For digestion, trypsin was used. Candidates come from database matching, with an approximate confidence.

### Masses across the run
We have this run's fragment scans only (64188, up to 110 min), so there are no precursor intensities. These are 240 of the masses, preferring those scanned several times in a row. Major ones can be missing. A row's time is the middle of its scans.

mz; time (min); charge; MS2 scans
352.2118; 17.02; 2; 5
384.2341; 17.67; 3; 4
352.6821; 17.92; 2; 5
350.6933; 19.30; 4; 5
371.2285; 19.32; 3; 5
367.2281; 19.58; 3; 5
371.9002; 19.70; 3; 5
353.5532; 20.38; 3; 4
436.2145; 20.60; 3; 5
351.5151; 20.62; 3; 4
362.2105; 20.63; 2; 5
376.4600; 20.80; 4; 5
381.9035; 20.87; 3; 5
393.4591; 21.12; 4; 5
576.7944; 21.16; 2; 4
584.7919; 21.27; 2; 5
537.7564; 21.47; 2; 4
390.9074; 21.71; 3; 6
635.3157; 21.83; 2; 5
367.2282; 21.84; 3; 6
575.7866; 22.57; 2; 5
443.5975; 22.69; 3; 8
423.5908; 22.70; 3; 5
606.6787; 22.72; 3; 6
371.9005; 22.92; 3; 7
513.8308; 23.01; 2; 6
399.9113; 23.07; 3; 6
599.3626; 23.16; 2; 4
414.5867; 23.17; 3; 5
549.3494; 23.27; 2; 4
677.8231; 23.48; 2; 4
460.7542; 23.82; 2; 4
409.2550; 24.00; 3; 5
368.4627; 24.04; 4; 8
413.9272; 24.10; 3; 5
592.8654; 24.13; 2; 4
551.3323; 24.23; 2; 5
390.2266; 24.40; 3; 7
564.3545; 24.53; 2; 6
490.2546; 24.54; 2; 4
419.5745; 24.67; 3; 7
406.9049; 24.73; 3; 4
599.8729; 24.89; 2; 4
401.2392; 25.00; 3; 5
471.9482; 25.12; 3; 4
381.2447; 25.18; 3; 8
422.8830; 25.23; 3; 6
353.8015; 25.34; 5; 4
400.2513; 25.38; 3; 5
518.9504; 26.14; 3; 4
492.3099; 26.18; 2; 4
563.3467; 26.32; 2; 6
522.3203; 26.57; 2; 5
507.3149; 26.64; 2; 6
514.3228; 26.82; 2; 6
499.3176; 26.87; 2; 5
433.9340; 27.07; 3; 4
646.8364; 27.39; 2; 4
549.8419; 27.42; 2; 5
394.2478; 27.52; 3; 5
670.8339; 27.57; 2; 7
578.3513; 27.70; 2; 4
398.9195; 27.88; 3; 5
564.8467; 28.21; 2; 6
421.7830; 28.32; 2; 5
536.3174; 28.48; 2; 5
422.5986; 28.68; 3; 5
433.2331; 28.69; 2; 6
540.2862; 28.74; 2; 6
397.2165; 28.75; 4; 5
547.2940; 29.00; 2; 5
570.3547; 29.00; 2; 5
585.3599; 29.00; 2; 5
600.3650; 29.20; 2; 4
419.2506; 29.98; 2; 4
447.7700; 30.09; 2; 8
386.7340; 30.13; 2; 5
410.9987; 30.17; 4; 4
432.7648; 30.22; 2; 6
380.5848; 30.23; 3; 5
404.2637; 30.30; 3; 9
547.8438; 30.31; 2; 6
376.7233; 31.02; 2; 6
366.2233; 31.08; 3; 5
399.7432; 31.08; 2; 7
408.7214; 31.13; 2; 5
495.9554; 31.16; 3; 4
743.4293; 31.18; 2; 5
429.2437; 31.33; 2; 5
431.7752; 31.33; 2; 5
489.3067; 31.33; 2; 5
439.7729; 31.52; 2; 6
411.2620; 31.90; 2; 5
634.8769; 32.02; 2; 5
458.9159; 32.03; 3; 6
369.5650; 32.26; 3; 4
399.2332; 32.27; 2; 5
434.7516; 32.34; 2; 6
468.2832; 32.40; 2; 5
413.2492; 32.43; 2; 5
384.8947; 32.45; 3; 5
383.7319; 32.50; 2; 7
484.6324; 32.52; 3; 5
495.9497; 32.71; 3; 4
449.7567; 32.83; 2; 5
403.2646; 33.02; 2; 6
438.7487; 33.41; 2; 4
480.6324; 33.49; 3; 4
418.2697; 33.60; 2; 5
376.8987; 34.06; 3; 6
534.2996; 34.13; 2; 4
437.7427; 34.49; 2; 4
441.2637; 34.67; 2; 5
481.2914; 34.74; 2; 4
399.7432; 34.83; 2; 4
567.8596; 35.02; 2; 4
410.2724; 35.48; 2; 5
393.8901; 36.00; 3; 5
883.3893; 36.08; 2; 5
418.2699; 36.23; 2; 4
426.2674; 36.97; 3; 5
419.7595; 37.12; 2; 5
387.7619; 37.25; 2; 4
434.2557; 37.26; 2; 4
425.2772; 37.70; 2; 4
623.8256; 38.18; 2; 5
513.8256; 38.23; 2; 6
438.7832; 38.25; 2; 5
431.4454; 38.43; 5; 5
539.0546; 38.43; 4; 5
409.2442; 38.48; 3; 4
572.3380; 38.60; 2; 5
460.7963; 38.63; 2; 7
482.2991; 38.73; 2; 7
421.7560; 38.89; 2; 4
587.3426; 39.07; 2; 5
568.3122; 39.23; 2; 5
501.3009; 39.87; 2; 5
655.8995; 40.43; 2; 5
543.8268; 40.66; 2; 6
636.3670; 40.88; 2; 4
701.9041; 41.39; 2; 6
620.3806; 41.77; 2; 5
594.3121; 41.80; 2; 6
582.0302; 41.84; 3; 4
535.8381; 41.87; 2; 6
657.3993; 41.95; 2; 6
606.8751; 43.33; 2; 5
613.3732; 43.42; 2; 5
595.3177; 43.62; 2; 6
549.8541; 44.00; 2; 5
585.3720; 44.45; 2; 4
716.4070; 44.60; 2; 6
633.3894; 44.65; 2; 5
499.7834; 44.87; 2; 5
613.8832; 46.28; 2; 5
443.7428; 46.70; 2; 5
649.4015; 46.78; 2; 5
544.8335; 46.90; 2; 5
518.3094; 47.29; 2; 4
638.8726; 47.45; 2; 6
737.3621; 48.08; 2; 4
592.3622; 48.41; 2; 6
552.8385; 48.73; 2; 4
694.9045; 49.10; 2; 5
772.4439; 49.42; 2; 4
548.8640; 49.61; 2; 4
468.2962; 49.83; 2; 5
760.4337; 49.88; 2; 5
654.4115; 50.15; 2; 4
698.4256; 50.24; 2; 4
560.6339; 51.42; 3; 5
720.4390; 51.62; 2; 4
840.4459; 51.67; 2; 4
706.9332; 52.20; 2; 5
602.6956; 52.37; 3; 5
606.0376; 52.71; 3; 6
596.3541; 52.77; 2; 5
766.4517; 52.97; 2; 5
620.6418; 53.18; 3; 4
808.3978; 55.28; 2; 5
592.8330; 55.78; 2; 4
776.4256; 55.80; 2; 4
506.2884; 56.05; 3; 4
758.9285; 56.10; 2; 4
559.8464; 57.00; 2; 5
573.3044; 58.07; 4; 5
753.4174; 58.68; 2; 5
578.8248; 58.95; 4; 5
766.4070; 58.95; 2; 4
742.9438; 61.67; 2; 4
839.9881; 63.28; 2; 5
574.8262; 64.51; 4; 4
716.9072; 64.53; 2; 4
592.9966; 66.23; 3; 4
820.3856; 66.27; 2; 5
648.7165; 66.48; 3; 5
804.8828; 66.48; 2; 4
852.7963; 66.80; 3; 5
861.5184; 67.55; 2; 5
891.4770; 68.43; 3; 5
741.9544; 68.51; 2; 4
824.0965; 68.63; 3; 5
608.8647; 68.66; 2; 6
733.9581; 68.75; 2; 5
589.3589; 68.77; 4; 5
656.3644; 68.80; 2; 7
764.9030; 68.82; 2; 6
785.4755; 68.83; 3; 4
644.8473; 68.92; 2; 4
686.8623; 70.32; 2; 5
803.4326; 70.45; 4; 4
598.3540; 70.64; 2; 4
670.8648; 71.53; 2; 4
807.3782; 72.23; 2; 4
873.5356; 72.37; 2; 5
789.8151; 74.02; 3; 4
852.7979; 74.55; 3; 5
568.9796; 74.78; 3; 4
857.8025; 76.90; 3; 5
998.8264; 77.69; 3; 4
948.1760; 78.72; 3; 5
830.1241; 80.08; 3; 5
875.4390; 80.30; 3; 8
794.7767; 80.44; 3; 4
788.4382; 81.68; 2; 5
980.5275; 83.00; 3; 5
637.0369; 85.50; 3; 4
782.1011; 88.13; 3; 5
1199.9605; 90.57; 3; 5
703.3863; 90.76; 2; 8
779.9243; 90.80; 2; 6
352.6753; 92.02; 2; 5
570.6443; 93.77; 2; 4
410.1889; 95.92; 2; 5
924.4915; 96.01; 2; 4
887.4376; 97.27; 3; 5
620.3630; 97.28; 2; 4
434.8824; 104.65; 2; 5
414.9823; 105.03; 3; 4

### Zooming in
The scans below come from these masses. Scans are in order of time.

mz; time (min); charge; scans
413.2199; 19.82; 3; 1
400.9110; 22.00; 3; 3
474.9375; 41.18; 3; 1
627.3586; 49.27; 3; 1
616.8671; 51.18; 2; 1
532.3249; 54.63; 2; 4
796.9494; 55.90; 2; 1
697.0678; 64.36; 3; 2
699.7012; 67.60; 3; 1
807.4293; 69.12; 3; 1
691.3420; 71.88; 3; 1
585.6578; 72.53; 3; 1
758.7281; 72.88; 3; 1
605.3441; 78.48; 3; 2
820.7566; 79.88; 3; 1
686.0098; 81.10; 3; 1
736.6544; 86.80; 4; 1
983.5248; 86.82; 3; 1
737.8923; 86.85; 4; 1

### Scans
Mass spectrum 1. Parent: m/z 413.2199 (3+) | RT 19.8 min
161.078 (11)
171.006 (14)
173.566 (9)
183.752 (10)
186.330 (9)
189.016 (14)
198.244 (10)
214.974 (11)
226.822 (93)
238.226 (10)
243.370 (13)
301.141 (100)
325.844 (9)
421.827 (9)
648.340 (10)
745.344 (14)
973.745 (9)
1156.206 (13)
Assignments: no ion series assigned
Sequence: no confident match

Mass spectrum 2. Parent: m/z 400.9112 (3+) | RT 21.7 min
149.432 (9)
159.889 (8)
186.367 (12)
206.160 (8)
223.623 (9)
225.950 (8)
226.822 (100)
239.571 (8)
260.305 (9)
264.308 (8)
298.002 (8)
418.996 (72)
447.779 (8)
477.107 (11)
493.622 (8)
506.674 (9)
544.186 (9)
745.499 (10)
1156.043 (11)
Assignments: no ion series assigned
Sequence: no reliable match

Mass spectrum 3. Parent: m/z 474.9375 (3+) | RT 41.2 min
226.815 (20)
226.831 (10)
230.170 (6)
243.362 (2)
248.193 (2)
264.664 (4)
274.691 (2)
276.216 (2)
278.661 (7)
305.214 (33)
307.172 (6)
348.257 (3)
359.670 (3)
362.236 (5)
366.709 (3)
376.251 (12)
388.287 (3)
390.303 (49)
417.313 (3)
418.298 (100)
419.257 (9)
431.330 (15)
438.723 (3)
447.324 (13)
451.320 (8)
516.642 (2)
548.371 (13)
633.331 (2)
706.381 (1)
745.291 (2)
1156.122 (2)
Assignments:
y1 +K[TMTpro] 451.320
y2 +P 548.371
y2^2+ 274.691
b1 +[TMTpro]-N 419.257
b2^2+ +H 278.661
b3^2+ +G 307.172
whole tag 305.214
Sequence: [TMTpro]-NHGFDPK[TMTpro]
Certainty: 50%
Next best: none

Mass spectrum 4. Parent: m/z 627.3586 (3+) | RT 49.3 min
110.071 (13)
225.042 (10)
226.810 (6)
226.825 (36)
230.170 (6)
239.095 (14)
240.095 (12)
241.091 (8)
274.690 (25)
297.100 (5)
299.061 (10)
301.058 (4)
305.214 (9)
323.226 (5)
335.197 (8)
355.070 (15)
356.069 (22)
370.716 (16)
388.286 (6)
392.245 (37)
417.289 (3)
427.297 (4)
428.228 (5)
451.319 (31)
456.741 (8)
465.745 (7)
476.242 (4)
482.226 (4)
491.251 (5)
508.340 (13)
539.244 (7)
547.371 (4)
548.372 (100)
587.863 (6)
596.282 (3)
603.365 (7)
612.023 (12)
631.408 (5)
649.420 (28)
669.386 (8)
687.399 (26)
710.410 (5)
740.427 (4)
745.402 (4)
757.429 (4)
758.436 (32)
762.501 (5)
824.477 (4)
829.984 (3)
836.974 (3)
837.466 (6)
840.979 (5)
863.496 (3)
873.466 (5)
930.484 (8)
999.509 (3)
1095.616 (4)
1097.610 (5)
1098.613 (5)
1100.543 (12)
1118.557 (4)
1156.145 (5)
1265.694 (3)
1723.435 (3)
Assignments:
y1 +K[TMTpro] 451.319
y2 +P 548.372
y2^2+ 274.690
y3 +T 649.420
y4 +I 762.501
b1 +[TMTpro]-S 392.245
b4 +PPT 687.399
b5 +A 758.436
b6 +N[Deamidated] 873.466
b7 +G 930.484
b9 +ST 1118.557
y3-H2O 631.408
b4-H2O 669.386
b5-H2O 740.427
b8-H2O 999.509
b9-H2O 1100.543
internal-PPTAN[Deamidated] 482.226
internal-PPTAN[Deamidated]G 539.244
whole tag 305.214
Sequence: [TMTpro]-SPPTAN[Deamidated]GSTITPK[TMTpro]
Certainty: 99%
Next best: none

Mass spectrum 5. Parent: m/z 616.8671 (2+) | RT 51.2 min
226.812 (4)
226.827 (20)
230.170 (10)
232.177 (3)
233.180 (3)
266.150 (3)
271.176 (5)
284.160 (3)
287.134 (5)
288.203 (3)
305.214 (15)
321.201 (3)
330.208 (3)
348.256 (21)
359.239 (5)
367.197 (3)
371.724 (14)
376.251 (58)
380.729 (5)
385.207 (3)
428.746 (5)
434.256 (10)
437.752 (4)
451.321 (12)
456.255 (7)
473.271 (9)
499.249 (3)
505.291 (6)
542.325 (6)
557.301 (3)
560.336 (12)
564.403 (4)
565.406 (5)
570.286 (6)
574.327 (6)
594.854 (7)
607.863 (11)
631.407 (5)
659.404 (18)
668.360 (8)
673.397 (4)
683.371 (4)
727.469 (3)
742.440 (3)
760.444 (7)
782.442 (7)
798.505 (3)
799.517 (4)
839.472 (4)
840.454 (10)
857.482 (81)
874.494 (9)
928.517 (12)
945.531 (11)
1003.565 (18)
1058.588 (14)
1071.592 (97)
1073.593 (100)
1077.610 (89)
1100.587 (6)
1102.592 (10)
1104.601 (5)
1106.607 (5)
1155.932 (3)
Assignments:
y2 +LR 288.203
y3 +A 359.239
y5 +TN 574.327
y6 +V 673.397
y8 +PS 857.482
b1 +[TMTpro]-A 376.251
b3 +PS 560.336
b4 +V 659.404
b5 +T 760.444
b6 +N 874.494
b7 +A 945.531
y2-NH3 271.176
y4-NH3 456.255
y5-NH3 557.301
y8-H2O 839.472
y8-NH3 840.454
b3-H2O 542.325
b5-H2O 742.440
a1 348.256
a4 631.407
prec-H2O^2+ 607.863
internal-PSV-H2O 266.150
internal-PSV 284.160
internal-TNA 287.134
internal-PSVT 385.207
internal-PSVTN 499.249
internal-PSVTNA 570.286
whole tag 305.214
Sequence: [TMTpro]-APSVTNALR
Certainty: 99%
Next best: none

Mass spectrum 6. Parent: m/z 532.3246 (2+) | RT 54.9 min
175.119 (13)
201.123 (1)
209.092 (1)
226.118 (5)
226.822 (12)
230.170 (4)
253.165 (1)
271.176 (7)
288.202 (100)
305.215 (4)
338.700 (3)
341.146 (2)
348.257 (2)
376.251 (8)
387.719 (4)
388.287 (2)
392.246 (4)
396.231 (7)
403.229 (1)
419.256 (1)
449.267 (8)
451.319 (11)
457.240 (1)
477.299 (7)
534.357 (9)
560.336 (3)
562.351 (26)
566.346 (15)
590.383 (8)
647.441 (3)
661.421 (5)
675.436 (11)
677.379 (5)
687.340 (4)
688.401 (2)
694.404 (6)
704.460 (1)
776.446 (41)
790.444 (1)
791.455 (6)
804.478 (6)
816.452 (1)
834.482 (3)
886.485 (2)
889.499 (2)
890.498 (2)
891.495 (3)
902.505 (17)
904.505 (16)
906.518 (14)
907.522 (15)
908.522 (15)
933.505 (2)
Assignments:
y1 +R 175.119
y2 +L 288.202
y3 +D 403.229
y6 +TLA 688.401
b1 +[TMTpro]-A 376.251
b2 +T 477.299
b3 +L 590.383
b4 +A 661.421
b5 +D 776.446
y2-NH3 271.176
y4-NH3 457.240
a1 348.257
whole tag 305.215
Sequence: [TMTpro]-ATLADLR
Certainty: 98%
Next best: none
Likely interfering peptide: [TMTpro]-SGLIEPQDK[TMTpro], charge 3, m/z 532.31; its peaks: b2 449.267, y1 451.319, b3 562.351, y2 566.346, b4 675.436, y3 694.404, y4 791.455, b5 804.478

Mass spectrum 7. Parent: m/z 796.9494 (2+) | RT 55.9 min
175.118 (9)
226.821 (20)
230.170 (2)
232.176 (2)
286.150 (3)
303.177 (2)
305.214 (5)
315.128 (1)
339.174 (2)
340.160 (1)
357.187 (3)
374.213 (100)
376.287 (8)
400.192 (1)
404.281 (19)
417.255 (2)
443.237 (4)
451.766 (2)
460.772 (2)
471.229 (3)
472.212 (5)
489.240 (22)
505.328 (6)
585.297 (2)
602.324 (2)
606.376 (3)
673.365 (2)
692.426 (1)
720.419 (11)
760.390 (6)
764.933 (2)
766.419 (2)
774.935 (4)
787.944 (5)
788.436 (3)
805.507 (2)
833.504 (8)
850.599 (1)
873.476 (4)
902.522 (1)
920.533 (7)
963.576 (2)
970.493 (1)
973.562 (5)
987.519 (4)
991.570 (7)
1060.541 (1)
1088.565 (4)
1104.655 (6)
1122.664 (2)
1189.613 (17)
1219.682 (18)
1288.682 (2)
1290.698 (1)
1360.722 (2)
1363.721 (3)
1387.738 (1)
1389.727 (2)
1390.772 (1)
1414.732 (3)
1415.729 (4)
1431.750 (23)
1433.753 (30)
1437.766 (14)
Assignments:
y1 +R 175.118
y2 +Q 303.177
y3 +A 374.213
y4 +N[Deamidated] 489.240
y5 +L 602.324
y6 +A 673.365
y7 +S 760.390
y8 +I 873.476
y9 +N 987.519
y10 +T 1088.565
y11 +T 1189.613
b1 +[TMTpro]-V 404.281
b2 +T 505.328
b3 +T 606.376
b4 +N 720.419
b5 +I 833.504
b6 +S 920.533
b7 +A 991.570
b8 +L 1104.655
b9 +N[Deamidated] 1219.682
y2-NH3 286.150
y3-NH3 357.187
y4-H2O 471.229
y4-NH3 472.212
y5-NH3 585.297
y9-NH3 970.493
b6-H2O 902.522
b7-H2O 973.562
a1 376.287
a4 692.426
a5 805.507
a7 963.576
prec-H2O^2+ 787.944
prec-NH3^2+ 788.436
internal-N[Deamidated]AQ 315.128
whole tag 305.214
Sequence: [TMTpro]-VTTNISALN[Deamidated]AQR
Certainty: 50%
Next best: [TMTpro]-VTTNISAIN[Deamidated]AQR, probability 50%
The sequence fits with Ile and with Leu.

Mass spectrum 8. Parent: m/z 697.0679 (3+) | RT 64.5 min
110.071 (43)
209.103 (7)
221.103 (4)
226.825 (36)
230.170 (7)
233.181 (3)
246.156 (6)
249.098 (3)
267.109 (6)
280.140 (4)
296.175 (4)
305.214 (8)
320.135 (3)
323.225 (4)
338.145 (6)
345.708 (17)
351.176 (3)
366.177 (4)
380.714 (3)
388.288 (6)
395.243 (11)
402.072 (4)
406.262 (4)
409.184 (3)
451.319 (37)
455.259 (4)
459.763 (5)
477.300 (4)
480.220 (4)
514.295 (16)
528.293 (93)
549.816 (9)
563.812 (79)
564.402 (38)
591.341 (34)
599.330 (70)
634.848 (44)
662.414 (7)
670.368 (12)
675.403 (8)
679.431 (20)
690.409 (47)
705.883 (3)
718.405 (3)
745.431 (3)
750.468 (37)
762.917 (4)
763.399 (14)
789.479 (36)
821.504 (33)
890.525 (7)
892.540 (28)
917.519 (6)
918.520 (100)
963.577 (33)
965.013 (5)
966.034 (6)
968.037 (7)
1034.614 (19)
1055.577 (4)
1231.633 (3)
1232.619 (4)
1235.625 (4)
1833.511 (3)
Assignments:
y1 +K[TMTpro] 451.319
y2 +L 564.402
y3 +D 679.431
y4 +A 750.468
y5 +A 821.504
y6 +A 892.540
y7 +A 963.577
y8 +A 1034.614
b1 +[TMTpro]-T 406.262
b2 +A 477.300
b3 +N 591.341
b4 +V 690.409
b5 +V 789.479
b6 +E 918.520
b7 +H 1055.577
b7^2+ 528.293
b8^2+ +A 563.812
b9^2+ +A 599.330
b10^2+ +A 634.848
b11^2+ +A 670.368
b12^2+ +A 705.883
b13^2+ +D 763.399
a4 662.414
a6 890.525
internal-HA 209.103
internal-EH-H2O 249.098
internal-EH 267.109
internal-HAA 280.140
internal-EHA-H2O 320.135
internal-EHA 338.145
internal-HAAA 351.176
internal-VEH 366.177
internal-EHAA 409.184
Imm-H 110.071
whole tag 305.214
Sequence: [TMTpro]-TANVVEHAAAAADLK[TMTpro]
Certainty: 99%
Next best: none

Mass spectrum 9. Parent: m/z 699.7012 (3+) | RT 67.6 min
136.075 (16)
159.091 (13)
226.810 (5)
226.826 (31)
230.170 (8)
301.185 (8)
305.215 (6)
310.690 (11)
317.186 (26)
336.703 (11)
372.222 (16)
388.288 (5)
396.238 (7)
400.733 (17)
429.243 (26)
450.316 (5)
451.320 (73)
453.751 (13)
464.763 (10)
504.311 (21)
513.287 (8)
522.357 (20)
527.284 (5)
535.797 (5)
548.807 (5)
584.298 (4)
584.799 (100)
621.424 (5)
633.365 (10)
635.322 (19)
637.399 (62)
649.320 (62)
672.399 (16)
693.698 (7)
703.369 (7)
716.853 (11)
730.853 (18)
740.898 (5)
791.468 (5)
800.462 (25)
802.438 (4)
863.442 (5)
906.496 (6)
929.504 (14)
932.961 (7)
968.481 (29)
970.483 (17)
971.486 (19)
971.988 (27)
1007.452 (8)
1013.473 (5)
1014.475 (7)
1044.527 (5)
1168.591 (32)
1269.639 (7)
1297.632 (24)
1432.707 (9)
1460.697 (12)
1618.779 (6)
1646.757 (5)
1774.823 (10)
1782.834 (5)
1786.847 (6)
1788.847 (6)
Assignments:
y1 +K[TMTpro] 451.320
y2 +W 637.399
y3 +Y 800.462
y3^2+ 400.733
y4 +E 929.504
y5 +D 1044.527
b3 +[TMTpro]-RGD 633.365
b3^2+ 317.186
b6 +SVS 906.496
b6^2+ 453.751
b7^2+ +F 527.284
b8 +D 1168.591
b8^2+ 584.799
b9 +E 1297.632
b9^2+ 649.320
b10 +Y 1460.697
b10^2+ 730.853
y2-NH3^2+ 310.690
y11-H2O 1618.779
b4-NH3 703.369
b5-NH3 802.438
a9 1269.639
a10 1432.707
prec-H2O^3+ 693.698
Imm-Y 136.075
Imm-W 159.091
whole tag 305.215
Sequence: [TMTpro]-RGDSVSFDEYWK[TMTpro]
Certainty: 99%
Next best: none

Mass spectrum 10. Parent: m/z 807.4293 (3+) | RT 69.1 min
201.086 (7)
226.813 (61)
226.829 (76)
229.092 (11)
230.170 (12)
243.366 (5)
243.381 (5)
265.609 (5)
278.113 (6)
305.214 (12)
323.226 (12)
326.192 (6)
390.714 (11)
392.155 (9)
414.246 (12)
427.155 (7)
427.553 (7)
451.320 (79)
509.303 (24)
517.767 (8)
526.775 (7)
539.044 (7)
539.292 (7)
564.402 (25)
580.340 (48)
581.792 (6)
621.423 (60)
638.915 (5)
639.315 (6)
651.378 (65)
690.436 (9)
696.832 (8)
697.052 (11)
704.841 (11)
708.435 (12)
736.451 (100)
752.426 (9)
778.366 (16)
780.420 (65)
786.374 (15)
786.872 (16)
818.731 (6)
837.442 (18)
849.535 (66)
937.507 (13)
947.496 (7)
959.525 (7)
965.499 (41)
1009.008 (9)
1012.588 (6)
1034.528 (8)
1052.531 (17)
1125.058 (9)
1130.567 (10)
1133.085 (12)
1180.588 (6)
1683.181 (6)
Assignments:
y1 +K[TMTpro] 451.320
y2 +L 564.402
y3 +G 621.423
y4 +N[Deamidated] 736.451
y5 +L 849.535
y6 +Y 1012.588
b2 +[TMTpro]-GF 509.303
b3 +A 580.340
b4 +A 651.378
b5 +E 780.420
b6 +G 837.442
b7 +Q 965.499
b8 +S 1052.531
b9 +Q 1180.588
b7-H2O 947.496
b8-H2O 1034.528
a5 752.426
a7 937.507
internal-AE 201.086
internal-NN 229.092
internal-NY 278.113
internal-NNY 392.155
whole tag 305.214
Sequence: [TMTpro]-GFAAEGQSQNNYLN[Deamidated]GLK[TMTpro]
Certainty: 99%
Next best: none

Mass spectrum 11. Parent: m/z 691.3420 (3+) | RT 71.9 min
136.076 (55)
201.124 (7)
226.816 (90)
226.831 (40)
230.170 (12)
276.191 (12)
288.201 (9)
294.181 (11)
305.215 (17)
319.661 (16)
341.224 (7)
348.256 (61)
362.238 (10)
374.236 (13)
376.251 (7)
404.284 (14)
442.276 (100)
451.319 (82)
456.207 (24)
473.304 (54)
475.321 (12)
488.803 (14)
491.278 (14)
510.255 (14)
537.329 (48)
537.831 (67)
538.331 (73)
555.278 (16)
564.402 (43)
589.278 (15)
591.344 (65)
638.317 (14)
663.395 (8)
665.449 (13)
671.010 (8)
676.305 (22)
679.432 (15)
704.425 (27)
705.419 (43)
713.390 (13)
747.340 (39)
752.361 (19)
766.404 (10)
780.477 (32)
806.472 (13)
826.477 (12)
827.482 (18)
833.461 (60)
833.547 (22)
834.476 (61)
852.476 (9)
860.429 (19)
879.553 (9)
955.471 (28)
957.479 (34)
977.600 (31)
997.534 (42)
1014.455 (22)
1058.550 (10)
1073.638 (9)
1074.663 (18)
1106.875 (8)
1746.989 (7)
Assignments:
y5 589.278
y6 +S 676.305
y7 +A 747.340
y8 +I 860.429
y10 +VV 1058.550
b1 +[TMTpro]-G 362.238
b2 +E 491.278
b3 +M[Oxidation] 638.317
b4 +N 752.361
b6 +FD 1014.455
whole tag 305.215
Sequence: [TMTpro]-GEM[Oxidation]NFDVVIASPDAMR
Certainty: 90%
Next best: none
Likely interfering peptide: [TMTpro]-TGQIEYPPVTDLK[TMTpro], charge 3, m/z 690.40; its peaks: y1 451.319, y2 564.402, b3 591.344, y3 679.432, b4 704.425, y4 780.477, y5 879.553

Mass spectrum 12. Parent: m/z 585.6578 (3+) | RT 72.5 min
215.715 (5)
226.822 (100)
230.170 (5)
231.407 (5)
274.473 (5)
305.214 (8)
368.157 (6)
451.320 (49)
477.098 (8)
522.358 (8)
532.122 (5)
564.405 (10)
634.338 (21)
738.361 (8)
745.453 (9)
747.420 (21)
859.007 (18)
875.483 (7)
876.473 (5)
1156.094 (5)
Assignments: no ion series assigned
Sequence: not identified

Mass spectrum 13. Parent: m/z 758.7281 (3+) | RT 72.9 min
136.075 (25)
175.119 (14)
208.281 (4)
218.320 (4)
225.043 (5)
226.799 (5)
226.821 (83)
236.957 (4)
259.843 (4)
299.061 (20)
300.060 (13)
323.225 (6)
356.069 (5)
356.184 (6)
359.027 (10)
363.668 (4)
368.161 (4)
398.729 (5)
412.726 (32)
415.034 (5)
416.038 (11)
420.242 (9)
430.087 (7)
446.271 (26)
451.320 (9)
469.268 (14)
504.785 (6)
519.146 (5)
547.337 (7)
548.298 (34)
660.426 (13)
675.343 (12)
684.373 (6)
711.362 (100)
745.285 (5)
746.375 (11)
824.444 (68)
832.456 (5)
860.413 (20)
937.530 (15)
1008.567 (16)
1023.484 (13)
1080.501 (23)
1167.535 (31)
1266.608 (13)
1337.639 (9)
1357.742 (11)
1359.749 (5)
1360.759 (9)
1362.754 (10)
Assignments:
y1 +R 175.119
y4 +SAI 446.271
y6 +ND 675.343
y7 +A 746.375
y8 +N 860.413
y9 +Y 1023.484
y10 +G 1080.501
y11 +S 1167.535
y12 +V 1266.608
y13 +A 1337.639
b1 +[TMTpro]-D 420.242
b2 +Q 548.298
b3 +Y 711.362
b4 +I 824.444
b5 +L 937.530
b6 +A 1008.567
Imm-Y 136.075
Sequence: [TMTpro]-DQYILAVSGYNANDSAIR
Certainty: 99%
Next best: none

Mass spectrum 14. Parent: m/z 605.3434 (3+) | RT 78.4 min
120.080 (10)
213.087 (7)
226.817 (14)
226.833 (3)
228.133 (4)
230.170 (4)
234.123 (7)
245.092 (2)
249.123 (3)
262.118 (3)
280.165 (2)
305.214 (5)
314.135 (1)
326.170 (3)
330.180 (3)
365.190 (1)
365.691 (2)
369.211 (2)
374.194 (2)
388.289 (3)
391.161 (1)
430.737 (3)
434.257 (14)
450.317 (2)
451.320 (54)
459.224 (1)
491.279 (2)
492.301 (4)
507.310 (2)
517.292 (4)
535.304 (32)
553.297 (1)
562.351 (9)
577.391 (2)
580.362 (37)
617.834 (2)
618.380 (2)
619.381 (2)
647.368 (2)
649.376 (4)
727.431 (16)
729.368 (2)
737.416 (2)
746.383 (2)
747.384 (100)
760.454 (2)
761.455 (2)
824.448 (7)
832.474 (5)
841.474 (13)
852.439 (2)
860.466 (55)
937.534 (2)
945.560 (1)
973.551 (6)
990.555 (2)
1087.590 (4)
Assignments:
y1 +K[TMTpro] 451.320
y2 +E 580.362
y3 +F 727.431
y4 +N 841.474
b1 +[TMTpro]-E 434.257
b2 +T 535.304
b4 +PD 747.384
b5 +L 860.466
b6 +L 973.551
b7 +N 1087.590
y2-H2O 562.351
y4-NH3 824.448
y5-NH3 937.534
b2-H2O 517.292
b4-H2O 729.368
a2 507.310
a5 832.474
a6 945.560
internal-PD 213.087
internal-LN 228.133
internal-NF-CO 234.123
internal-NF 262.118
internal-TPD 314.135
internal-PDL 326.170
internal-NFE 391.161
internal-PDLLN 553.297
Imm-F 120.080
whole tag 305.214
Sequence: [TMTpro]-ETPDLLNFEK[TMTpro]
Certainty: 99%
Next best: none

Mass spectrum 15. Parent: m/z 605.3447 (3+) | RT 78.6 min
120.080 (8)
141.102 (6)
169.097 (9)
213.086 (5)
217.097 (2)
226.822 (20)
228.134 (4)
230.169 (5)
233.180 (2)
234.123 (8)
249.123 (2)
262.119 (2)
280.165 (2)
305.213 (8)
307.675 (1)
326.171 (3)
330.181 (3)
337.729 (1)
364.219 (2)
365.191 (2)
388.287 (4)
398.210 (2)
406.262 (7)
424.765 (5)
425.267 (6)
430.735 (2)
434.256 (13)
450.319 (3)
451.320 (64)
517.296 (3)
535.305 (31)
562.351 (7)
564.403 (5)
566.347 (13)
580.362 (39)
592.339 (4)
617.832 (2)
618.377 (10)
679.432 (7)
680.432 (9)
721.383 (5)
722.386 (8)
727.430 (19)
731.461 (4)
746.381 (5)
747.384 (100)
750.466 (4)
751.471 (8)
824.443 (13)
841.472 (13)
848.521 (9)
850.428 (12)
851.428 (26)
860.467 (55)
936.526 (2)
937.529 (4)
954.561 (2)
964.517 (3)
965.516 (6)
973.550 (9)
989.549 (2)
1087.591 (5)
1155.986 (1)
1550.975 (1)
Same precursor as scan 14 and at about the same time. The peaks in common include scan 14's b4, b5, b6, b7, y1, y2, y3 and y4.
Assignments:
y1 +K[TMTpro] 451.320
y2 +E 580.362
y3 +F 727.430
y3^2+ 364.219
y4 +N 841.472
y5 +L 954.561
b1 +[TMTpro]-E 434.256
b2 +T 535.305
b4 +PD 747.384
b5 +L 860.467
b6 +L 973.550
b7 +N 1087.591
y2-H2O 562.351
y4-NH3 824.443
y5-NH3 937.529
b2-H2O 517.296
a1 406.262
internal-PD 213.086
internal-LN 228.134
internal-NF-CO 234.123
internal-NF 262.119
internal-PDL 326.171
Imm-F 120.080
whole tag 305.213
Sequence: [TMTpro]-ETPDLLNFEK[TMTpro]
Certainty: 99%
Next best: none
Likely interfering peptide: [TMTpro]-TWEEIPALDK[TMTpro], charge 3, m/z 604.01; its peaks: y2 566.347, b2 592.339, y3 679.432, b3 721.383, y4 750.466, b4 850.428

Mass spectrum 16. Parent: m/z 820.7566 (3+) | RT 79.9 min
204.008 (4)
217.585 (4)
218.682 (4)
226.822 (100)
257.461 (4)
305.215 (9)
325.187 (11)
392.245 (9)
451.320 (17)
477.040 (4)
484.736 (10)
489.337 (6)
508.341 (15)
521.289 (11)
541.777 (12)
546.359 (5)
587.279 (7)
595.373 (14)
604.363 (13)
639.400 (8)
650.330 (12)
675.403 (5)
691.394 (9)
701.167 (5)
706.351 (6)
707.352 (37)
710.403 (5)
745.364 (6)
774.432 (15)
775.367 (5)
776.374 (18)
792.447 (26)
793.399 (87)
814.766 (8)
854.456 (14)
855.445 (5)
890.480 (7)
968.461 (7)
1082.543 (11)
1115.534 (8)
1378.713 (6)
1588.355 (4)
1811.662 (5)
Assignments:
y1 +K[TMTpro] 451.320
y2 +G 508.341
y3 +S 595.373
y4 +D 710.403
y6 +GS 854.456
y8 +PM 1082.543
y8^2+ 541.777
b2 +[TMTpro]-AI 489.337
b3 +D 604.363
b4 +S 691.394
b5 +T 792.447
b10 1378.713
y7-NH3 968.461
y7-NH3^2+ 484.736
b5-H2O 774.432
internal-PLN 325.187
internal-PLNFD 587.279
whole tag 305.215
Sequence: [TMTpro]-AIDSTPLNFDPMGSDSGK[TMTpro]
Certainty: 99%
Next best: none

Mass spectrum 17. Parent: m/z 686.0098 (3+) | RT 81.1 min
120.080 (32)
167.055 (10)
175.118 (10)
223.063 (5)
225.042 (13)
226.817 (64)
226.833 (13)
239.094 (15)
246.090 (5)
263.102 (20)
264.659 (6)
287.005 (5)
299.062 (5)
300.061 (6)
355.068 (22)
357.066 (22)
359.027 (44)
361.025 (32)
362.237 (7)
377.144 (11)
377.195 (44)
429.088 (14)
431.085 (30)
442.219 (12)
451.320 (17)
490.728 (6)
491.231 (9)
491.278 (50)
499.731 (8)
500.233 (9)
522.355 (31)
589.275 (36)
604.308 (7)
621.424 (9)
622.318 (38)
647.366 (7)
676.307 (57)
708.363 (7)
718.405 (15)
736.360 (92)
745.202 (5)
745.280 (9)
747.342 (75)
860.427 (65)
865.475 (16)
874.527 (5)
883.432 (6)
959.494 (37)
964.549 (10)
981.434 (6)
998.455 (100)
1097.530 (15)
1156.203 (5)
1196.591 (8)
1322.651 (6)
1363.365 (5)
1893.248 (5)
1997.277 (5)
Compared with scan 11, this peptide measures about 16.00 Da lighter. The peaks in common include that scan's b1, b2, y5, y6, y7 and y8. Shifted by that mass: that scan's b3 to 622.318, b4 to 736.360, b6 to 998.455.
Assignments:
y1 +R 175.118
y3 +AM 377.195
y5 +PD 589.275
y6 +S 676.307
y7 +A 747.342
y8 +I 860.427
y9 +V 959.494
b1 +[TMTpro]-G 362.237
b2 +E 491.278
b3 +M 622.318
b4 +N 736.360
b5 +F 883.432
b6 +D 998.455
b7 +V 1097.530
b8 +V 1196.591
b3-H2O 604.308
b6-NH3 981.434
a4 708.363
internal-MN 246.090
internal-FD 263.102
internal-NFD 377.144
Imm-F 120.080
Sequence: [TMTpro]-GEMNFDVVIASPDAMR
Certainty: 99%
Next best: none

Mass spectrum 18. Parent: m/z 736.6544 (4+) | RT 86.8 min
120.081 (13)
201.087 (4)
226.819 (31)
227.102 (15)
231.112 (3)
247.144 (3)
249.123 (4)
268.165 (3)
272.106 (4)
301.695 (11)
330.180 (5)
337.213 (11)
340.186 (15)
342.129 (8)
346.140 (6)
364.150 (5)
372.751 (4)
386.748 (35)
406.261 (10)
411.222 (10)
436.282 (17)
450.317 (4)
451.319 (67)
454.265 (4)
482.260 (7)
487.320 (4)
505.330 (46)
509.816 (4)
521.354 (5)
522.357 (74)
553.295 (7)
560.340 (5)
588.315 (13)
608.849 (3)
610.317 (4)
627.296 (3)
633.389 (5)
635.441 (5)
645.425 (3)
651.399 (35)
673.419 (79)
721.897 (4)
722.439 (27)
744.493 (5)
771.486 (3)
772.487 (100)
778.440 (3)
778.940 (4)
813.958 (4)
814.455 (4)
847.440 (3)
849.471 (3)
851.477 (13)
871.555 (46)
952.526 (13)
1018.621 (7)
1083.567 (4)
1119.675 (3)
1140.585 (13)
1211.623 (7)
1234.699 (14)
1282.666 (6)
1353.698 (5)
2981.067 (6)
Assignments:
y1 +K[TMTpro] 451.319
y2 +A 522.357
y3 +E 651.399
y4 +A 722.439
y5 +E 851.477
y6 +T 952.526
y7 +M 1083.567
y8 +G 1140.585
y9 +A 1211.623
y10 +A 1282.666
y11 +A 1353.698
y21^4+ 610.317
b1 +[TMTpro]-T 406.261
b2 +V 505.330
b4 +PA 673.419
b5 +V 772.487
b6 +V 871.555
b7 +F 1018.621
b8 +T 1119.675
b9 +D 1234.699
y3-H2O 633.389
b2-H2O 487.320
a4 645.425
a5 744.493
internal-EA 201.087
internal-FT-H2O 231.112
internal-VF 247.144
internal-FT 249.123
internal-VPA 268.165
internal-FTD-H2O 346.140
internal-FTD 364.150
Imm-F 120.081
Sequence: [TMTpro]-TVPAVVFTDP[Oxidation]EIAAAGMTEAEAK[TMTpro] picked at isotope +1
Certainty: 85%
Next best: none

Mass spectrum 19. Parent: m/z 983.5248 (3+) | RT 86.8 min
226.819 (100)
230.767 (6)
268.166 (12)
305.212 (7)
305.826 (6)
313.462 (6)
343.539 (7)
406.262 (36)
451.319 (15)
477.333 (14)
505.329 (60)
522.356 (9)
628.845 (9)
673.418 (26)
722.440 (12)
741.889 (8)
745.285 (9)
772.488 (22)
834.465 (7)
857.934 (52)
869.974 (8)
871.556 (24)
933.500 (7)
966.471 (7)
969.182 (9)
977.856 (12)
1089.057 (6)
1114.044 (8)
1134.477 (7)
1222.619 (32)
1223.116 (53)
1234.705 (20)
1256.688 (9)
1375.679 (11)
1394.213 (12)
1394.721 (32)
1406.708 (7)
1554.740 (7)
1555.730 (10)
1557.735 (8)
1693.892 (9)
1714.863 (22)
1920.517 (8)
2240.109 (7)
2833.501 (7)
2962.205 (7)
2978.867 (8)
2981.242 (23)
Assignments:
y1 +K[TMTpro] 451.319
y2 +A 522.356
y4 +AE 722.440
y14 1714.863
y14^2+ 857.934
y21^2+ 1222.619
b1 +[TMTpro]-T 406.262
b2 +V 505.329
b4 +PA 673.418
b5 +V 772.488
b6 +V 871.556
b9 +FTD 1234.705
a2 477.333
prec-NH3^3+ 977.856
internal-VPA 268.166
whole tag 305.212
y21^2+ 13C 1223.116
Sequence: [TMTpro]-TVPAVVFTDPEIAAAGMTEAEAK[TMTpro] with a sodium ion in place of a proton (+21.982 Da); the site is not settled
Certainty: 40%
Next best: none

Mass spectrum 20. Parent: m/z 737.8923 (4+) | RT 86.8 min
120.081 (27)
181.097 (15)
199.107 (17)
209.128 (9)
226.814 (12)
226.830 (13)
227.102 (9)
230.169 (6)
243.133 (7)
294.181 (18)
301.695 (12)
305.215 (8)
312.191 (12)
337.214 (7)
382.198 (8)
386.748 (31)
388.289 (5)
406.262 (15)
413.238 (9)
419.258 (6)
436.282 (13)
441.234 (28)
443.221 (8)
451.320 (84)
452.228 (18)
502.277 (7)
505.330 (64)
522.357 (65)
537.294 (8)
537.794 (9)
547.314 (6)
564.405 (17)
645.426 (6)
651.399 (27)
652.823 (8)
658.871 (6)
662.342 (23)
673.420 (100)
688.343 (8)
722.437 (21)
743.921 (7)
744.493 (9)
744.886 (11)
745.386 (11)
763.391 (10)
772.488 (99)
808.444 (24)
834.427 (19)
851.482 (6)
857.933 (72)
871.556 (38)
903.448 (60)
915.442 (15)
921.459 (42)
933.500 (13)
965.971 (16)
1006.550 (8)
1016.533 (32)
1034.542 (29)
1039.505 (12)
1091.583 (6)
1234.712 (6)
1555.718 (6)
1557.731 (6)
Assignments:
y1 +K[TMTpro] 451.320
y2 +A 522.357
y3 +E 651.399
y4 +A 722.437
y10^2+ 652.823
y11^2+ +A 688.343
y12^2+ +I 744.886
y14^2+ +PE 857.933
y15^2+ +D 915.442
y16^2+ +T 965.971
y17^2+ +F 1039.505
b1 +[TMTpro]-T 406.262
b2 +V 505.330
b4 +PA 673.420
b5 +V 772.488
b6 +V 871.556
a4 645.426
a5 744.493
internal-PE-CO 199.107
internal-PE 227.102
internal-EI 243.133
Imm-F 120.081
whole tag 305.215
y12^2+ 13C 745.386
Sequence: [TMTpro]-TVPAVVFTDPEIAAAGMTEAEAK[TMTpro] plus a sodium ion in place of a proton (+21.982 Da), site not determined
Certainty: 90%
Next best: none

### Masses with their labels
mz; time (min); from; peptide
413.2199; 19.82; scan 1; unknown
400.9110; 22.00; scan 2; unknown
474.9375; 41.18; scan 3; [TMTpro]-NHGFDPK[TMTpro] (uncertain)
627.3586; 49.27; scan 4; [TMTpro]-SPPTAN[Deamidated]GSTITPK[TMTpro]
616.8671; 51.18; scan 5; [TMTpro]-APSVTNALR
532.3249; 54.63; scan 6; [TMTpro]-ATLADLR
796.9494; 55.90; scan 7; [TMTpro]-VTTNISALN[Deamidated]AQR (I or L uncertain)
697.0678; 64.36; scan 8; [TMTpro]-TANVVEHAAAAADLK[TMTpro]
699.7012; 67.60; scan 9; [TMTpro]-RGDSVSFDEYWK[TMTpro]
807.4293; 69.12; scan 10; [TMTpro]-GFAAEGQSQNNYLN[Deamidated]GLK[TMTpro]
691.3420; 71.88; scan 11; [TMTpro]-GEM[Oxidation]NFDVVIASPDAMR
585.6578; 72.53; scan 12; unknown
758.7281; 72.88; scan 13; [TMTpro]-DQYILAVSGYNANDSAIR
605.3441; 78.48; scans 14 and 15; [TMTpro]-ETPDLLNFEK[TMTpro]
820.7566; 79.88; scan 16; [TMTpro]-AIDSTPLNFDPMGSDSGK[TMTpro]
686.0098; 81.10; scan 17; [TMTpro]-GEMNFDVVIASPDAMR
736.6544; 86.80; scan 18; [TMTpro]-TVPAVVFTDP[Oxidation]EIAAAGMTEAEAK[TMTpro] picked at isotope +1
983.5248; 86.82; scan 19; [TMTpro]-TVPAVVFTDPEIAAAGMTEAEAK[TMTpro] with a sodium ion in place of a proton (+21.982 Da); the site is not settled (only a guess)
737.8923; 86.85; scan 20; [TMTpro]-TVPAVVFTDPEIAAAGMTEAEAK[TMTpro] with a sodium ion in place of a proton (+21.982 Da) (unlocalised)